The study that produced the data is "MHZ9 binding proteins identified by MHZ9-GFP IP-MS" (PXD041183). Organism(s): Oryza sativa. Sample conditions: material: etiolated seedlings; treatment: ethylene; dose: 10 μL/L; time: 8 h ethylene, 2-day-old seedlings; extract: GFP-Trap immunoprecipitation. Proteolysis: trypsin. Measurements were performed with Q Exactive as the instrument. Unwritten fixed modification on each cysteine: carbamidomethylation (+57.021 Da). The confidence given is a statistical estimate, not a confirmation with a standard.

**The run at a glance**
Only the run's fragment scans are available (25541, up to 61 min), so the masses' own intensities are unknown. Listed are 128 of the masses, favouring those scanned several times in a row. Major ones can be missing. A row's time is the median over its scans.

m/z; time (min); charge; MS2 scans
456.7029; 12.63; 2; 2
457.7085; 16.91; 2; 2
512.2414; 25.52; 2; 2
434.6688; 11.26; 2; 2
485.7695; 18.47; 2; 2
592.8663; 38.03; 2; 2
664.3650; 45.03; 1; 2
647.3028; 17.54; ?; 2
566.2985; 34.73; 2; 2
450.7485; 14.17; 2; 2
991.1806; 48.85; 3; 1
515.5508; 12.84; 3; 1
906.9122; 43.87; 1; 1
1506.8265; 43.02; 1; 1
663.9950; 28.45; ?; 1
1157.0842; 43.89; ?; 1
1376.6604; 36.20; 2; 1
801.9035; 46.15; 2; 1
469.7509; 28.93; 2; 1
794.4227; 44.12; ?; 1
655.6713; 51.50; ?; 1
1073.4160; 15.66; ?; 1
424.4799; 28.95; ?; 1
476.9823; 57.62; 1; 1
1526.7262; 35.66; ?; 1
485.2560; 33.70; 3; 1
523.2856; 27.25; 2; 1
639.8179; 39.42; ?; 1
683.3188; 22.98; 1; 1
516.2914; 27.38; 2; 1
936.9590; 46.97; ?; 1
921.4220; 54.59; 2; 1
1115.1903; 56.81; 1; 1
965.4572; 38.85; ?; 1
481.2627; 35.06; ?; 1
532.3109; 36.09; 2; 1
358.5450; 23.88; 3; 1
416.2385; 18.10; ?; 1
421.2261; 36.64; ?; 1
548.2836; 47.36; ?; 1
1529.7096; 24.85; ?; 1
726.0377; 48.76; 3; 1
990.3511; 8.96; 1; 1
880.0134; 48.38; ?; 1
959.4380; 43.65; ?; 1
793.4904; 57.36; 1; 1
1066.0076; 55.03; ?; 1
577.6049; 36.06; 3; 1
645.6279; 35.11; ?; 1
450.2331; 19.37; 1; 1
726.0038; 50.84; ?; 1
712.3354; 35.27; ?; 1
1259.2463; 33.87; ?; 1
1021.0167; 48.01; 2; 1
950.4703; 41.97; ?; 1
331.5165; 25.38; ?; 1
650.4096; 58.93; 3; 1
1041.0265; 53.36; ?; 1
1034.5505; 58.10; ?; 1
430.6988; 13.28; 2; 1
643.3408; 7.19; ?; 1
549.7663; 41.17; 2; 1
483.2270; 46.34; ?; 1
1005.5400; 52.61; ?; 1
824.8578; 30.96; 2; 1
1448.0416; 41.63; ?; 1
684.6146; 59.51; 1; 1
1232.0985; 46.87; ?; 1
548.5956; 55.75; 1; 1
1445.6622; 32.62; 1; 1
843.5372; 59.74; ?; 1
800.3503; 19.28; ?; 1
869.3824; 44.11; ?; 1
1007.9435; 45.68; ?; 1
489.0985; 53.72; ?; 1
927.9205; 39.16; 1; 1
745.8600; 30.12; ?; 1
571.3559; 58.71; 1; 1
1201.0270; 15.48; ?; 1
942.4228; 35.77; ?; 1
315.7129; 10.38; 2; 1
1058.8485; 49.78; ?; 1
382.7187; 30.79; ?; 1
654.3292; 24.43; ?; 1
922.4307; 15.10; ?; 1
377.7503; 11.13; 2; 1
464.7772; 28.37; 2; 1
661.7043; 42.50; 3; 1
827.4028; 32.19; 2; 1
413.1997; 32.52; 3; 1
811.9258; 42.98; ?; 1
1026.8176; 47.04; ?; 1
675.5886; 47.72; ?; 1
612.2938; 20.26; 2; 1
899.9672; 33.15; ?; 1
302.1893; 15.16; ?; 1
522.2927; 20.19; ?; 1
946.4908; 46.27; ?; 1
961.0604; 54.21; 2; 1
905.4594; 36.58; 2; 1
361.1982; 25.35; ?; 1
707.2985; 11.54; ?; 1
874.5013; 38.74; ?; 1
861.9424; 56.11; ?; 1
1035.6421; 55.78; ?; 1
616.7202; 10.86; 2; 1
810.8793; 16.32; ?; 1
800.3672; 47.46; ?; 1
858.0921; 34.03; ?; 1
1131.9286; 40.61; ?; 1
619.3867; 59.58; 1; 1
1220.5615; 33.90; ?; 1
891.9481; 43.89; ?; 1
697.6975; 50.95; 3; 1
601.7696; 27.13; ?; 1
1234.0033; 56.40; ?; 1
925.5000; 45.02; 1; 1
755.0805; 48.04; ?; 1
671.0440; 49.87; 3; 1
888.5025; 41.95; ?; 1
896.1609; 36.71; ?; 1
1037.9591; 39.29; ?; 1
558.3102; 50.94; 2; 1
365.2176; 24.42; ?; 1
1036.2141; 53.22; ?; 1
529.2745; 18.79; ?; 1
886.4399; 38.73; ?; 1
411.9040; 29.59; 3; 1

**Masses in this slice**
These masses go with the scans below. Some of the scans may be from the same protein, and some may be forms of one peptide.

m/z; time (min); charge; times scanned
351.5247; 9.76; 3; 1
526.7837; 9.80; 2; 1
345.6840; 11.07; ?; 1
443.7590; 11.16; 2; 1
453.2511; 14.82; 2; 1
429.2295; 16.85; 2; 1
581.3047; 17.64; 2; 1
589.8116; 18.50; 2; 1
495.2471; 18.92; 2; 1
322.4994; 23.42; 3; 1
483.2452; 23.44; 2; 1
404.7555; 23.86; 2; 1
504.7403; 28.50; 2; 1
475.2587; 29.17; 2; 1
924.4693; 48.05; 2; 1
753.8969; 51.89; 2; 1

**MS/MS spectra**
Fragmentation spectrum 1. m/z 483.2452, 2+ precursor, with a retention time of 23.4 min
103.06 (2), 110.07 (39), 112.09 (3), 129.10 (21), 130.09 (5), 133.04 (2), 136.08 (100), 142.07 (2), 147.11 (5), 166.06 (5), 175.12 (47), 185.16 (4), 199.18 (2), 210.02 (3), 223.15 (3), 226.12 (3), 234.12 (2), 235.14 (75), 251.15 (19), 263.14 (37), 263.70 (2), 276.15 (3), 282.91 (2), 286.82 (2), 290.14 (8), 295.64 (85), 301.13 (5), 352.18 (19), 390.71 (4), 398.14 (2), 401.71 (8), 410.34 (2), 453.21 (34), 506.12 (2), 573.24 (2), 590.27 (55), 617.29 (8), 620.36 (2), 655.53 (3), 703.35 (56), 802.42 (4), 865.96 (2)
Peptide call: YVIHYDR
ID confidence: 99%
From: Os03g0278300 protein (LOC_Os03g17010, Q10N90)
Matched peaks: y1 = 175.12 | y2 = 290.14 | y3 = 453.21 | y4 = 590.27 | y4 2+ = 295.64 | y5 = 703.35 | y5 2+ = 352.18 | y6 = 802.42 | y6 2+ = 401.71 | b2 = 263.14 | y4-NH3 = 573.24 | a2 = 235.14 | int(IH-CO) = 223.15 | int(IH) = 251.15 | int(HY) = 301.13 | immonium H = 110.07 | immonium R-NH3 = 112.09 | immonium Y = 136.08

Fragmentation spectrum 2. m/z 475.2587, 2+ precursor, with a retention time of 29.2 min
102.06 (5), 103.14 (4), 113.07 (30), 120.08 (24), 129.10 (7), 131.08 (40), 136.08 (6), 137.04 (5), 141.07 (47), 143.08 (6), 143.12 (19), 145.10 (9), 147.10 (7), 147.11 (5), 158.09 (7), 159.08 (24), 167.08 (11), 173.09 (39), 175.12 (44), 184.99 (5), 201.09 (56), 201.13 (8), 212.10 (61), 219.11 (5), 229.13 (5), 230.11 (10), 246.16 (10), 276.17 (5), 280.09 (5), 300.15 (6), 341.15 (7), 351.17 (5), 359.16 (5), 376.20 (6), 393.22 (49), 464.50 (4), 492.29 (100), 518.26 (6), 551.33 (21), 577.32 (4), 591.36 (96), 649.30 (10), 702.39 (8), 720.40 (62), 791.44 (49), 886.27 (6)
Peptide call: GTAEVVFAR
ID confidence: 99%
From: Os03g0278300 protein (LOC_Os03g17010, Q10N90)
Matched peaks: y1 = 175.12 | y2 = 246.16 | y3 = 393.22 | y4 = 492.29 | y5 = 591.36 | y6 = 720.40 | y7 = 791.44 | b2 = 159.08 | b3 = 230.11 | b4 = 359.16 | y1-NH3 = 158.09 | y2-NH3 = 229.13 | y3-NH3 = 376.20 | y6-H2O = 702.39 | b2-H2O = 141.07 | b3-H2O = 212.10 | b4-H2O = 341.15 | a2 = 131.08 | int(TA-CO) = 145.10 | int(TA) = 173.09 | int(AE) = 201.09 | int(FA) = 219.11 | int(AEV) = 300.15 | immonium E = 102.06 | immonium F = 120.08

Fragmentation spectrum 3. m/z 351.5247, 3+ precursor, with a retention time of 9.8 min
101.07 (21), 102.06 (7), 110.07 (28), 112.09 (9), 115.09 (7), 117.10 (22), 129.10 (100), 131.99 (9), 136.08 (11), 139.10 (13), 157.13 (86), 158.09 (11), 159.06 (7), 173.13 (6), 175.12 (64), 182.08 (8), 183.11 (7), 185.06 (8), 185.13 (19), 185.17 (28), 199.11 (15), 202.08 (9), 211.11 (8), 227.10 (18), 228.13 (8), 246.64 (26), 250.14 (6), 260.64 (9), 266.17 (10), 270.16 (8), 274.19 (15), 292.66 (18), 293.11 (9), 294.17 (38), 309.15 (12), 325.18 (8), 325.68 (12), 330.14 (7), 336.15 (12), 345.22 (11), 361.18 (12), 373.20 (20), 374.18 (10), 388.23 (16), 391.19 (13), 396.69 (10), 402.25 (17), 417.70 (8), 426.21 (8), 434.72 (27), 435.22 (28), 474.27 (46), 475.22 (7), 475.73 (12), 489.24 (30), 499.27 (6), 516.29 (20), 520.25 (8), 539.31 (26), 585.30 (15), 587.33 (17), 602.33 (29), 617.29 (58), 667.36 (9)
Peptide call: ALSNQHQVR
ID confidence: 99%
From: Heat shock 70 kDa protein BIP1 (BIP1, Q6Z7B0) (or a close relative)
Matched peaks: y1 = 175.12 | y2 = 274.19 | y3 = 402.25 | y4 = 539.31 | y4 2+ = 270.16 | y5 = 667.36 | y7 2+ = 434.72 | b2 = 185.13 | y1-NH3 = 158.09 | y7-NH3 2+ = 426.21 | a2 = 157.13 | int(SNQ) = 330.14 | immonium Q = 101.07 | immonium H = 110.07 | immonium R-NH3 = 112.09 | y7 2+ iso1 = 435.22

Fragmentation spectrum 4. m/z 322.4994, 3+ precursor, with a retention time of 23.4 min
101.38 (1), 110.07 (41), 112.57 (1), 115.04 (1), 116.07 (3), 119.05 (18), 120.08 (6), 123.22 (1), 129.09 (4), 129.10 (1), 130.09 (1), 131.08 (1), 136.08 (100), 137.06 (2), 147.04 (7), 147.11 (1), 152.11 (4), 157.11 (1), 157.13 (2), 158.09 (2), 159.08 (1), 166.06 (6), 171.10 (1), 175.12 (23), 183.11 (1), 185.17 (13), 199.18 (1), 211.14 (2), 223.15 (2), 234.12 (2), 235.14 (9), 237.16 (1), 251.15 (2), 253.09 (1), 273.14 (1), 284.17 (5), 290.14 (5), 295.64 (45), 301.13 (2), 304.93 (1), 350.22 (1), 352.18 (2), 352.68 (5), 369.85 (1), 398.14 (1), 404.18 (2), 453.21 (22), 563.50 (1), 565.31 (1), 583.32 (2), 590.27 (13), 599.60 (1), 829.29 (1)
Same neutral mass as scan 1, in a different charge state and at about the same time. Recurring here: that scan's y1, y2, y3, y4, y4 2+ and y5 2+.
Peptide call: YVIHYDR
ID confidence: 99%
From: Os03g0278300 protein (LOC_Os03g17010, Q10N90)
Matched peaks: y1 = 175.12 | y2 = 290.14 | y3 = 453.21 | y4 = 590.27 | y4 2+ = 295.64 | y5 2+ = 352.18 | y1-H2O = 157.11 | y1-NH3 = 158.09 | y2-NH3 2+ = 137.06 | a2 = 235.14 | int(IH-CO) = 223.15 | int(IH) = 251.15 | int(HY-CO) = 273.14 | int(HY) = 301.13 | int(VIH) = 350.22 | immonium H = 110.07 | immonium Y = 136.08

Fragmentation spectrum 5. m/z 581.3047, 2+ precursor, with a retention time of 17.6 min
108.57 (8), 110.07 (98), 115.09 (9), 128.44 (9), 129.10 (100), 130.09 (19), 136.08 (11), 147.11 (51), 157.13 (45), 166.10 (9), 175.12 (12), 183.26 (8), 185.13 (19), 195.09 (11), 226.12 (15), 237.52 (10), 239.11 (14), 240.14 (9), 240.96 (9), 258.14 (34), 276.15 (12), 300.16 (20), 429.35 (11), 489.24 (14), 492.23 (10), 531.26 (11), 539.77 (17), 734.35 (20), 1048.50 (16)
Peptide call: LADKLESEEK
ID confidence: 99%
From: Heat shock 70 kDa protein BIP1 (BIP1, Q6Z7B0)
Matched peaks: y1 = 147.11 | y2 = 276.15 | y4 = 492.23 | y6 = 734.35 | y8 2+ = 489.24 | y9 = 1048.50 | b2 = 185.13 | b3 = 300.16 | y1-H2O = 129.10 | y1-NH3 = 130.09 | y2-H2O = 258.14 | a2 = 157.13

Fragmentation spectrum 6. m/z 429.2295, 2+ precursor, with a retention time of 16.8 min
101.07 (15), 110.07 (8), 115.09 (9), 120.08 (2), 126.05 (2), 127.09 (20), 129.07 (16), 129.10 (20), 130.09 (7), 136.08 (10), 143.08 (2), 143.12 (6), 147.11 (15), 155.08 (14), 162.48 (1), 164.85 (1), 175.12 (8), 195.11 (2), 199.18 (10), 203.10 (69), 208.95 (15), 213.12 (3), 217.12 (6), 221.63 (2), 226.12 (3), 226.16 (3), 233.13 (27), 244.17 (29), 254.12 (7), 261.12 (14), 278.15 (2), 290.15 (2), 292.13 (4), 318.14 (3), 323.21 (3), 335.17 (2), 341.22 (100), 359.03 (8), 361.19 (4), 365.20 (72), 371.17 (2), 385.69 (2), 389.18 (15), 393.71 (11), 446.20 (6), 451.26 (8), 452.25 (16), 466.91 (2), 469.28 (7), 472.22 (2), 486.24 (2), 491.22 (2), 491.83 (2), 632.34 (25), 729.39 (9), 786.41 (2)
Peptide call: AGPYQPPK
ID confidence: 99%
From: Os03g0278300 protein (LOC_Os03g17010, Q10N90)
Matched peaks: y1 = 147.11 | y2 = 244.17 | y3 = 341.22 | y4 = 469.28 | y5 = 632.34 | y6 = 729.39 | y6 2+ = 365.20 | y7 2+ = 393.71 | b2 = 129.07 | b3 = 226.12 | b4 = 389.18 | y1-H2O = 129.10 | y1-NH3 = 130.09 | y2-H2O = 226.16 | y3-H2O = 323.21 | y4-H2O = 451.26 | y4-NH3 = 452.25 | b4-H2O = 371.17 | a2 = 101.07 | a4 = 361.19 | int(GP-CO) = 127.09 | int(GP) = 155.08 | int(PP) = 195.11 | int(PY-CO) = 233.13 | int(PY) = 261.12 | int(YQ) = 292.13 | int(GPY) = 318.14 | int(GPYQ) = 446.20 | int(PYQP) = 486.24 | immonium Y = 136.08

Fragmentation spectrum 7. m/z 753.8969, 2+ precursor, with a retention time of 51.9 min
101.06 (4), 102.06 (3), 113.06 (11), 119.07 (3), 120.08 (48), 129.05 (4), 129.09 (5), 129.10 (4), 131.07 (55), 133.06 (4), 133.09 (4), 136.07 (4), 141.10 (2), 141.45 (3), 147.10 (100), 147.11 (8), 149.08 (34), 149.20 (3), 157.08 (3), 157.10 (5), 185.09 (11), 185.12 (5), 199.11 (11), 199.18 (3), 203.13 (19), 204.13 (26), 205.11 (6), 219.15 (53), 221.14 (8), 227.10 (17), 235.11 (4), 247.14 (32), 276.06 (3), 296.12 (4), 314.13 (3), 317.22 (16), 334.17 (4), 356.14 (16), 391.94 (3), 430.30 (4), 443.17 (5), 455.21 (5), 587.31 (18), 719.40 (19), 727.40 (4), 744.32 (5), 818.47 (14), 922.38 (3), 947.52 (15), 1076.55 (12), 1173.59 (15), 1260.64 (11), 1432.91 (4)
Peptide call: VFSPEEVSAMILGK
ID confidence: 99%
From: Heat shock 70 kDa protein BIP1 (BIP1, Q6Z7B0)
Matched peaks: y1 = 147.11 | y2 = 204.13 | y3 = 317.22 | y4 = 430.30 | y7 = 719.40 | y8 = 818.47 | y9 = 947.52 | y10 = 1076.55 | y11 2+ = 587.31 | y12 = 1260.64 | b2 = 247.14 | b3 = 334.17 | y1-H2O = 129.10 | a2 = 219.15 | int(SP-CO) = 157.10 | int(SP) = 185.09 | int(PE-CO) = 199.11 | int(PE) = 227.10 | int(FS) = 235.11 | int(SPE-H2O) = 296.12 | int(SPE) = 314.13 | int(PEE) = 356.14 | int(SPEE) = 443.17 | int(PEEV) = 455.21 | immonium E = 102.06 | immonium F = 120.08

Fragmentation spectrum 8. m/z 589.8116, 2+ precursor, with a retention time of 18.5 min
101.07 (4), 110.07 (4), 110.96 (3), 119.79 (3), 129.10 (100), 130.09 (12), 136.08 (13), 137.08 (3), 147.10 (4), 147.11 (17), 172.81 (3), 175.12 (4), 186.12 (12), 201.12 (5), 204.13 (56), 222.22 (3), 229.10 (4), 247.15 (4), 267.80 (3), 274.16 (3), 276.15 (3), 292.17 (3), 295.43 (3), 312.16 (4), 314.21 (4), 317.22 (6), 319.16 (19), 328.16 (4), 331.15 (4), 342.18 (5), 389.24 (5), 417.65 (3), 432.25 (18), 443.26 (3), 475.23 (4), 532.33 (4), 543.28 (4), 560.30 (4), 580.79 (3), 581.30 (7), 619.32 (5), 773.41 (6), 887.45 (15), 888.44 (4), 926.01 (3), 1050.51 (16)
Peptide call: KYNNVQLDGK
ID confidence: 99%
From: Os03g0278300 protein (LOC_Os03g17010, Q10N90)
Matched peaks: y1 = 147.11 | y2 = 204.13 | y3 = 319.16 | y4 = 432.25 | y5 = 560.30 | y7 = 773.41 | y8 = 887.45 | y9 = 1050.51 | b2 = 292.17 | b5 = 619.32 | y1-H2O = 129.10 | y1-NH3 = 130.09 | y2-H2O = 186.12 | y5-NH3 = 543.28 | b2-H2O = 274.16 | p-NH3 2+ = 581.30 | int(NNV) = 328.16 | int(NVQ) = 342.18 | immonium Q = 101.07 | immonium Y = 136.08 | immonium Y iso1 = 137.08

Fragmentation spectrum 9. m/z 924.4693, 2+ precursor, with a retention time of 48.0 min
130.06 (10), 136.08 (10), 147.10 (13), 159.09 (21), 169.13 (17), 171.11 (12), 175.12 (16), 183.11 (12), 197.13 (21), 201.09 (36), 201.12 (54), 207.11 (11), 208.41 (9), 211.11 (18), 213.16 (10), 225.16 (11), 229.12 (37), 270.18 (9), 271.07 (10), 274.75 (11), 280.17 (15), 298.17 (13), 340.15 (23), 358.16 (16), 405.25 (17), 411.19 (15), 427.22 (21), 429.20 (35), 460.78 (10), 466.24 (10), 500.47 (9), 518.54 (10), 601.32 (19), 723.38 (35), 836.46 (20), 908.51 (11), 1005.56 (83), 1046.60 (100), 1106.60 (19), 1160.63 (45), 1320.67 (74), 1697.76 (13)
Peptide call: EVEAVCNPIISAVYQR
ID confidence: 99%
From: Heat shock 70 kDa protein BIP1 (BIP1, Q6Z7B0)
Matched peaks: y1 = 175.12 | y3 = 466.24 | y6 = 723.38 | y7 = 836.46 | y9 = 1046.60 | y10 = 1160.63 | y11 = 1320.67 | b2 = 229.12 | b3 = 358.16 | b4 = 429.20 | b2-H2O = 211.11 | b3-H2O = 340.15 | b4-H2O = 411.19 | a2 = 201.12 | int(AV) = 171.11 | int(EA) = 201.09 | immonium Y = 136.08

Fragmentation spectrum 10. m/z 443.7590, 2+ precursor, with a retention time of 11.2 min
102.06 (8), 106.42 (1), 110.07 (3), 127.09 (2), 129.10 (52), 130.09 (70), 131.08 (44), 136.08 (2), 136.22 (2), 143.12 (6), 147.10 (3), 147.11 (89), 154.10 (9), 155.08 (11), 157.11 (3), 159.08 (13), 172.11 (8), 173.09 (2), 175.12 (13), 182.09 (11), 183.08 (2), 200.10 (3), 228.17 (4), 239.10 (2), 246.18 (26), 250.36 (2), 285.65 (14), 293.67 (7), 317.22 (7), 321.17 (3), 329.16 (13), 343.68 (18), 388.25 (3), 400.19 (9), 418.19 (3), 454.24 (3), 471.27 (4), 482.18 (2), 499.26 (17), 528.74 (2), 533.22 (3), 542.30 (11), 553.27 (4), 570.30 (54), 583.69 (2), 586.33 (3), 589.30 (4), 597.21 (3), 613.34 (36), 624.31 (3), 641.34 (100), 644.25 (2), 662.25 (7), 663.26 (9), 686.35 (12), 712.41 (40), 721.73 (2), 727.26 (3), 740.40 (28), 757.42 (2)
Peptide call: RGDAVAAVK
ID confidence: 99%
From: Os03g0278300 protein (LOC_Os03g17010, Q10N90)
Matched peaks: y1 = 147.11 | y2 = 246.18 | y3 = 317.22 | y4 = 388.25 | b3 = 329.16 | b4 = 400.19 | b5 = 499.26 | b6 = 570.30 | b6 2+ = 285.65 | b7 = 641.34 | b7 2+ = 321.17 | b8 = 740.40 | y1-H2O = 129.10 | y1-NH3 = 130.09 | y2-H2O = 228.17 | b6-NH3 = 553.27 | b7-NH3 = 624.31 | a5 = 471.27 | a6 = 542.30 | a7 = 613.34 | a8 = 712.41

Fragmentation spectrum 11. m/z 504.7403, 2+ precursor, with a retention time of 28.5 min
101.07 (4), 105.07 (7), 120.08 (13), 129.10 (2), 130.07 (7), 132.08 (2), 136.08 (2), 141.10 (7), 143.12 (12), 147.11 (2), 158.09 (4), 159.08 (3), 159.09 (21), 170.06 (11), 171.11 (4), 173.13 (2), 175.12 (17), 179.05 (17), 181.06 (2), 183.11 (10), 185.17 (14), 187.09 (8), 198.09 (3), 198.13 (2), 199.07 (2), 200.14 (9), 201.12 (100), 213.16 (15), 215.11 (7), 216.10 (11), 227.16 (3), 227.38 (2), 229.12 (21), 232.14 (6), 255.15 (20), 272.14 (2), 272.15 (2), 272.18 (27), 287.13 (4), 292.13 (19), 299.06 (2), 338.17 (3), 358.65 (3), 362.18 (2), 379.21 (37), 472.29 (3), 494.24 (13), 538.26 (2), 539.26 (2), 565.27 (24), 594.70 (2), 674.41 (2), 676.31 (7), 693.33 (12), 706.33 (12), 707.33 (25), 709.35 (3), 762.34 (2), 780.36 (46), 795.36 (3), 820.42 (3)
Peptide call: DLSQADFGR
ID confidence: 99%
From: Adenosylhomocysteinase (Os11g0455500, Q0ISV7)
Matched peaks: y1 = 175.12 | y2 = 232.14 | y3 = 379.21 | y4 = 494.24 | y5 = 565.27 | y6 = 693.33 | y7 = 780.36 | b2 = 229.12 | y1-NH3 = 158.09 | y2-NH3 = 215.11 | y3-NH3 = 362.18 | y6-NH3 = 676.31 | y6-H2O 2+ = 338.17 | a2 = 201.12 | int(SQ-H2O) = 198.09 | int(SQ) = 216.10 | int(SQA) = 287.13 | immonium Q = 101.07 | immonium F = 120.08

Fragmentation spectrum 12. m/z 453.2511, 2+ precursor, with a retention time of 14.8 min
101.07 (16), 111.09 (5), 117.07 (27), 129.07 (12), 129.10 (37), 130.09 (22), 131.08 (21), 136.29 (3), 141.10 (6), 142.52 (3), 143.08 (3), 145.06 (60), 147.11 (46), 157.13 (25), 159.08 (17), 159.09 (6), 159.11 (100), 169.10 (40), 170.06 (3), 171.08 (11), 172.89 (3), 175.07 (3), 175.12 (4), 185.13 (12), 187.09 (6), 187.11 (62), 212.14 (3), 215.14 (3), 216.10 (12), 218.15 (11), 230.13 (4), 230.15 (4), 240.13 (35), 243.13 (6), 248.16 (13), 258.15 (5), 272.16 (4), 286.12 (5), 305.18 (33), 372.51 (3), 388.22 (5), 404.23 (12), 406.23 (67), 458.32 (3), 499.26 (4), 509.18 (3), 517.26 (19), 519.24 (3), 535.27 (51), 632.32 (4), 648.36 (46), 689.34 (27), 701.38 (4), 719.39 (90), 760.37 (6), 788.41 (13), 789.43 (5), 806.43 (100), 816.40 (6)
Peptide call: VSAIETGTK
ID confidence: 99%
From: Os03g0278300 protein (LOC_Os03g17010, Q10N90)
Matched peaks: y1 = 147.11 | y2 = 248.16 | y3 = 305.18 | y4 = 406.23 | y5 = 535.27 | y6 = 648.36 | y7 = 719.39 | y8 = 806.43 | b2 = 187.11 | b3 = 258.15 | y1-H2O = 129.10 | y1-NH3 = 130.09 | y4-H2O = 388.22 | y5-H2O = 517.26 | y7-H2O = 701.38 | y8-H2O = 788.41 | b2-H2O = 169.10 | b3-H2O = 240.13 | a2 = 159.11 | a3 = 230.15 | int(SA-CO) = 131.08 | int(AI-CO) = 157.13 | int(SA) = 159.08 | int(AI) = 185.13 | int(IE-CO) = 215.14 | int(IE) = 243.13 | int(SAI) = 272.16

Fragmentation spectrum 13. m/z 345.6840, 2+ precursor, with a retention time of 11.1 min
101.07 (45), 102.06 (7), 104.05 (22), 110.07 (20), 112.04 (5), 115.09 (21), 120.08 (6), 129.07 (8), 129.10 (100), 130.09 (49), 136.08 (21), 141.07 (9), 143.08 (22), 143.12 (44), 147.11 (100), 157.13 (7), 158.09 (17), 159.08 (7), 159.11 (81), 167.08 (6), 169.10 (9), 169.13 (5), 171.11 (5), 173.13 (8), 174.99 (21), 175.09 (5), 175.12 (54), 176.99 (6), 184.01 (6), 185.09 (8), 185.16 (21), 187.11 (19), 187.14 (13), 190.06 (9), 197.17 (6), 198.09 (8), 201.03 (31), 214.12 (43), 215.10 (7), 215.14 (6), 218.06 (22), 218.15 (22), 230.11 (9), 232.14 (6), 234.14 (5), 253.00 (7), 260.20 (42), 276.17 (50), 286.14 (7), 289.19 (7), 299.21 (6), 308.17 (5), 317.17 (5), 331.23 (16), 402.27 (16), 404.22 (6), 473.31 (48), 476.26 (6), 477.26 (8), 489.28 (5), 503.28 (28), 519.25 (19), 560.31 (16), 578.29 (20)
Peptide call: GCAAALK
ID confidence: 99%
From: Adenosylhomocysteinase (Os11g0455500, Q0ISV7)
Matched peaks: y1 = 147.11 | y2 = 260.20 | y3 = 331.23 | y4 = 402.27 | y5 = 473.31 | y6 2+ = 317.17 | b2 = 218.06 | y1-H2O = 129.10 | y1-NH3 = 130.09 | a2 = 190.06 | int(AAA) = 214.12

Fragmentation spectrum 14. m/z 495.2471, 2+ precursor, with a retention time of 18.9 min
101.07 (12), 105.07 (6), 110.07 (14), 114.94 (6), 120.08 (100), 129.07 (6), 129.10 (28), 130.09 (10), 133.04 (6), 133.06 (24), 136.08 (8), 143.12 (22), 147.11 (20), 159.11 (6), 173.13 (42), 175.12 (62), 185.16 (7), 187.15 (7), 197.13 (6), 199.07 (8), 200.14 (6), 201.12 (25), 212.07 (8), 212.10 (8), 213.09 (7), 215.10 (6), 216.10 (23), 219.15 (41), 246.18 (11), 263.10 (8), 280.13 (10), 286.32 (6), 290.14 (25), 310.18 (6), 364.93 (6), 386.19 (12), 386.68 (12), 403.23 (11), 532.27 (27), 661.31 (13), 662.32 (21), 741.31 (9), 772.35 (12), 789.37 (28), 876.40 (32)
Peptide call: LSQEEIDR
ID confidence: 80%
Other contenders: ISQEEIDR, probability 20%
The sequence fits with Ile and with Leu.
From: Heat shock 70 kDa protein BIP1 (BIP1, Q6Z7B0) (or a close relative)
Matched peaks (best match): y1 = 175.12 | y2 = 290.14 | y3 = 403.23 | y4 = 532.27 | y5 = 661.31 | y6 = 789.37 | y7 = 876.40 | b2 = 201.12 | y6-NH3 = 772.35 | y6-H2O 2+ = 386.19 | a2 = 173.13 | immonium Q = 101.07

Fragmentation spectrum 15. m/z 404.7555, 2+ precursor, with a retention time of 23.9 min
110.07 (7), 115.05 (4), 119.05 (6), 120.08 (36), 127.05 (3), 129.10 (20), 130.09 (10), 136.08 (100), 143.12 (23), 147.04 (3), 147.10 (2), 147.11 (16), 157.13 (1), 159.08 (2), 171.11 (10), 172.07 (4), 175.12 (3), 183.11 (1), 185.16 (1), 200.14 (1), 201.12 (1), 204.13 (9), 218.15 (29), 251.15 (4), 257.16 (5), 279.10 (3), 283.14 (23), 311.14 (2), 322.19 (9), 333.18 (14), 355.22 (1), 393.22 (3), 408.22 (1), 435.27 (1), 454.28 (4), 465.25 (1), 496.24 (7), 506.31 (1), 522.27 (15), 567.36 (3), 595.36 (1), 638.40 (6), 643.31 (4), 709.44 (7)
Peptide call: VAALHLGK
ID confidence: 99%
From: Adenosylhomocysteinase (Os11g0455500, Q0ISV7)
Matched peaks: y1 = 147.11 | y2 = 204.13 | y4 = 454.28 | y5 = 567.36 | y6 = 638.40 | y7 = 709.44 | y7 2+ = 355.22 | b2 = 171.11 | y1-H2O = 129.10 | y1-NH3 = 130.09 | a2 = 143.12 | int(ALH) = 322.19 | int(AALH) = 393.22 | int(ALHL) = 435.27 | immonium H = 110.07

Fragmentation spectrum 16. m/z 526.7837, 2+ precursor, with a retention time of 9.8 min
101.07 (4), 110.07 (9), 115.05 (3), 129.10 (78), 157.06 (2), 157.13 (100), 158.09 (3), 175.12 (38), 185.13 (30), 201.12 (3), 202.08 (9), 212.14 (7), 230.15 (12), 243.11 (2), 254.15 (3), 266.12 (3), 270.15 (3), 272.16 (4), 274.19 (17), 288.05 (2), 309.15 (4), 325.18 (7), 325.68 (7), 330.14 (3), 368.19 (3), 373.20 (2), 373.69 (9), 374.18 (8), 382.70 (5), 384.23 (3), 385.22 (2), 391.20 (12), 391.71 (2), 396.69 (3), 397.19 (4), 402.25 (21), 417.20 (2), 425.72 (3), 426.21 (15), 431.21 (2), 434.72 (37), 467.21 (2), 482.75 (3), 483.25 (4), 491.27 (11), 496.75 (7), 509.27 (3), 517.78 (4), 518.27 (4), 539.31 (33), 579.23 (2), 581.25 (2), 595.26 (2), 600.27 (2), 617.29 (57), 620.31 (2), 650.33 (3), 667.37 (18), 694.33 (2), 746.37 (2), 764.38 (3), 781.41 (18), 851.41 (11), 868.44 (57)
The same neutral mass as scan 3, at another charge and at about the same time. Recurring here: that scan's b2, y1, y2, y3, y4, y4 2+, y5 and y7 2+.
Peptide call: ALSNQHQVR
ID confidence: 99%
From: Heat shock 70 kDa protein BIP1 (BIP1, Q6Z7B0) (or a close relative)
Matched peaks: y1 = 175.12 | y2 = 274.19 | y3 = 402.25 | y4 = 539.31 | y4 2+ = 270.15 | y5 = 667.37 | y6 = 781.41 | y7 = 868.44 | y7 2+ = 434.72 | y8 2+ = 491.27 | b2 = 185.13 | b3 = 272.16 | y1-NH3 = 158.09 | y3-H2O = 384.23 | y3-NH3 = 385.22 | y5-NH3 2+ = 325.68 | y6-NH3 = 764.38 | y6-NH3 2+ = 382.70 | y7-NH3 = 851.41 | y7-H2O 2+ = 425.72 | y7-NH3 2+ = 426.21 | y8-NH3 2+ = 482.75 | b3-H2O = 254.15 | b4-H2O = 368.19 | a2 = 157.13 | p-H2O 2+ = 517.78 | p-NH3 2+ = 518.27 | int(LS) = 201.12 | int(SN) = 202.08 | int(NQ) = 243.11 | int(QH) = 266.12 | int(SNQ) = 330.14 | immonium Q = 101.07 | immonium H = 110.07 | y8-NH3 2+ iso1 = 483.25

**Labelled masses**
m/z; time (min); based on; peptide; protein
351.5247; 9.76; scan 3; ALSNQHQVR; BIP1 (or a close relative)
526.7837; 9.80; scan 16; ALSNQHQVR; BIP1 (or a close relative)
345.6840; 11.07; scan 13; GCAAALK; Adenosylhomocysteinase (Q0ISV7)
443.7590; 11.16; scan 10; RGDAVAAVK; Os03g0278300 protein (Q10N90)
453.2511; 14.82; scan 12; VSAIETGTK; Os03g0278300 protein (Q10N90)
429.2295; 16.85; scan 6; AGPYQPPK; Os03g0278300 protein (Q10N90)
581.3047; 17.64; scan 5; LADKLESEEK; BIP1
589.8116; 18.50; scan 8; KYNNVQLDGK; Os03g0278300 protein (Q10N90)
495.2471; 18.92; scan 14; LSQEEIDR (I or L uncertain); BIP1 (or a close relative)
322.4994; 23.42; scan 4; YVIHYDR; Os03g0278300 protein (Q10N90)
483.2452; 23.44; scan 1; YVIHYDR; Os03g0278300 protein (Q10N90)
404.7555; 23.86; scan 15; VAALHLGK; Adenosylhomocysteinase (Q0ISV7)
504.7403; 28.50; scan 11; DLSQADFGR; Adenosylhomocysteinase (Q0ISV7)
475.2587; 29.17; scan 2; GTAEVVFAR; Os03g0278300 protein (Q10N90)
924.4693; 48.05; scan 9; EVEAVCNPIISAVYQR; BIP1
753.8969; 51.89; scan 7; VFSPEEVSAMILGK; BIP1

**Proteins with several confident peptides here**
- Scans 1, 2, 4, 6, 8, 10 and 12: 6 peptides of Os03g0278300 protein (LOC_Os03g17010, Q10N90). These scans cover residues 64-71, 99-107, 135-141 and 147-174 of its 273 residues.
- Scans 3, 5, 7, 9, 14 and 16: 5 peptides of Heat shock 70 kDa protein BIP1 (BIP1, Q6Z7B0). These scans cover residues 143-156, 302-310, 539-546, 588-597 and 628-643 of its 665 residues. 2 of the peptides could also come from a close relative.
- Scans 11, 13 and 15: 3 peptides of Adenosylhomocysteinase (Os11g0455500, Q0ISV7). These scans cover residues 48-56, 306-312 and 477-484 of its 515 residues.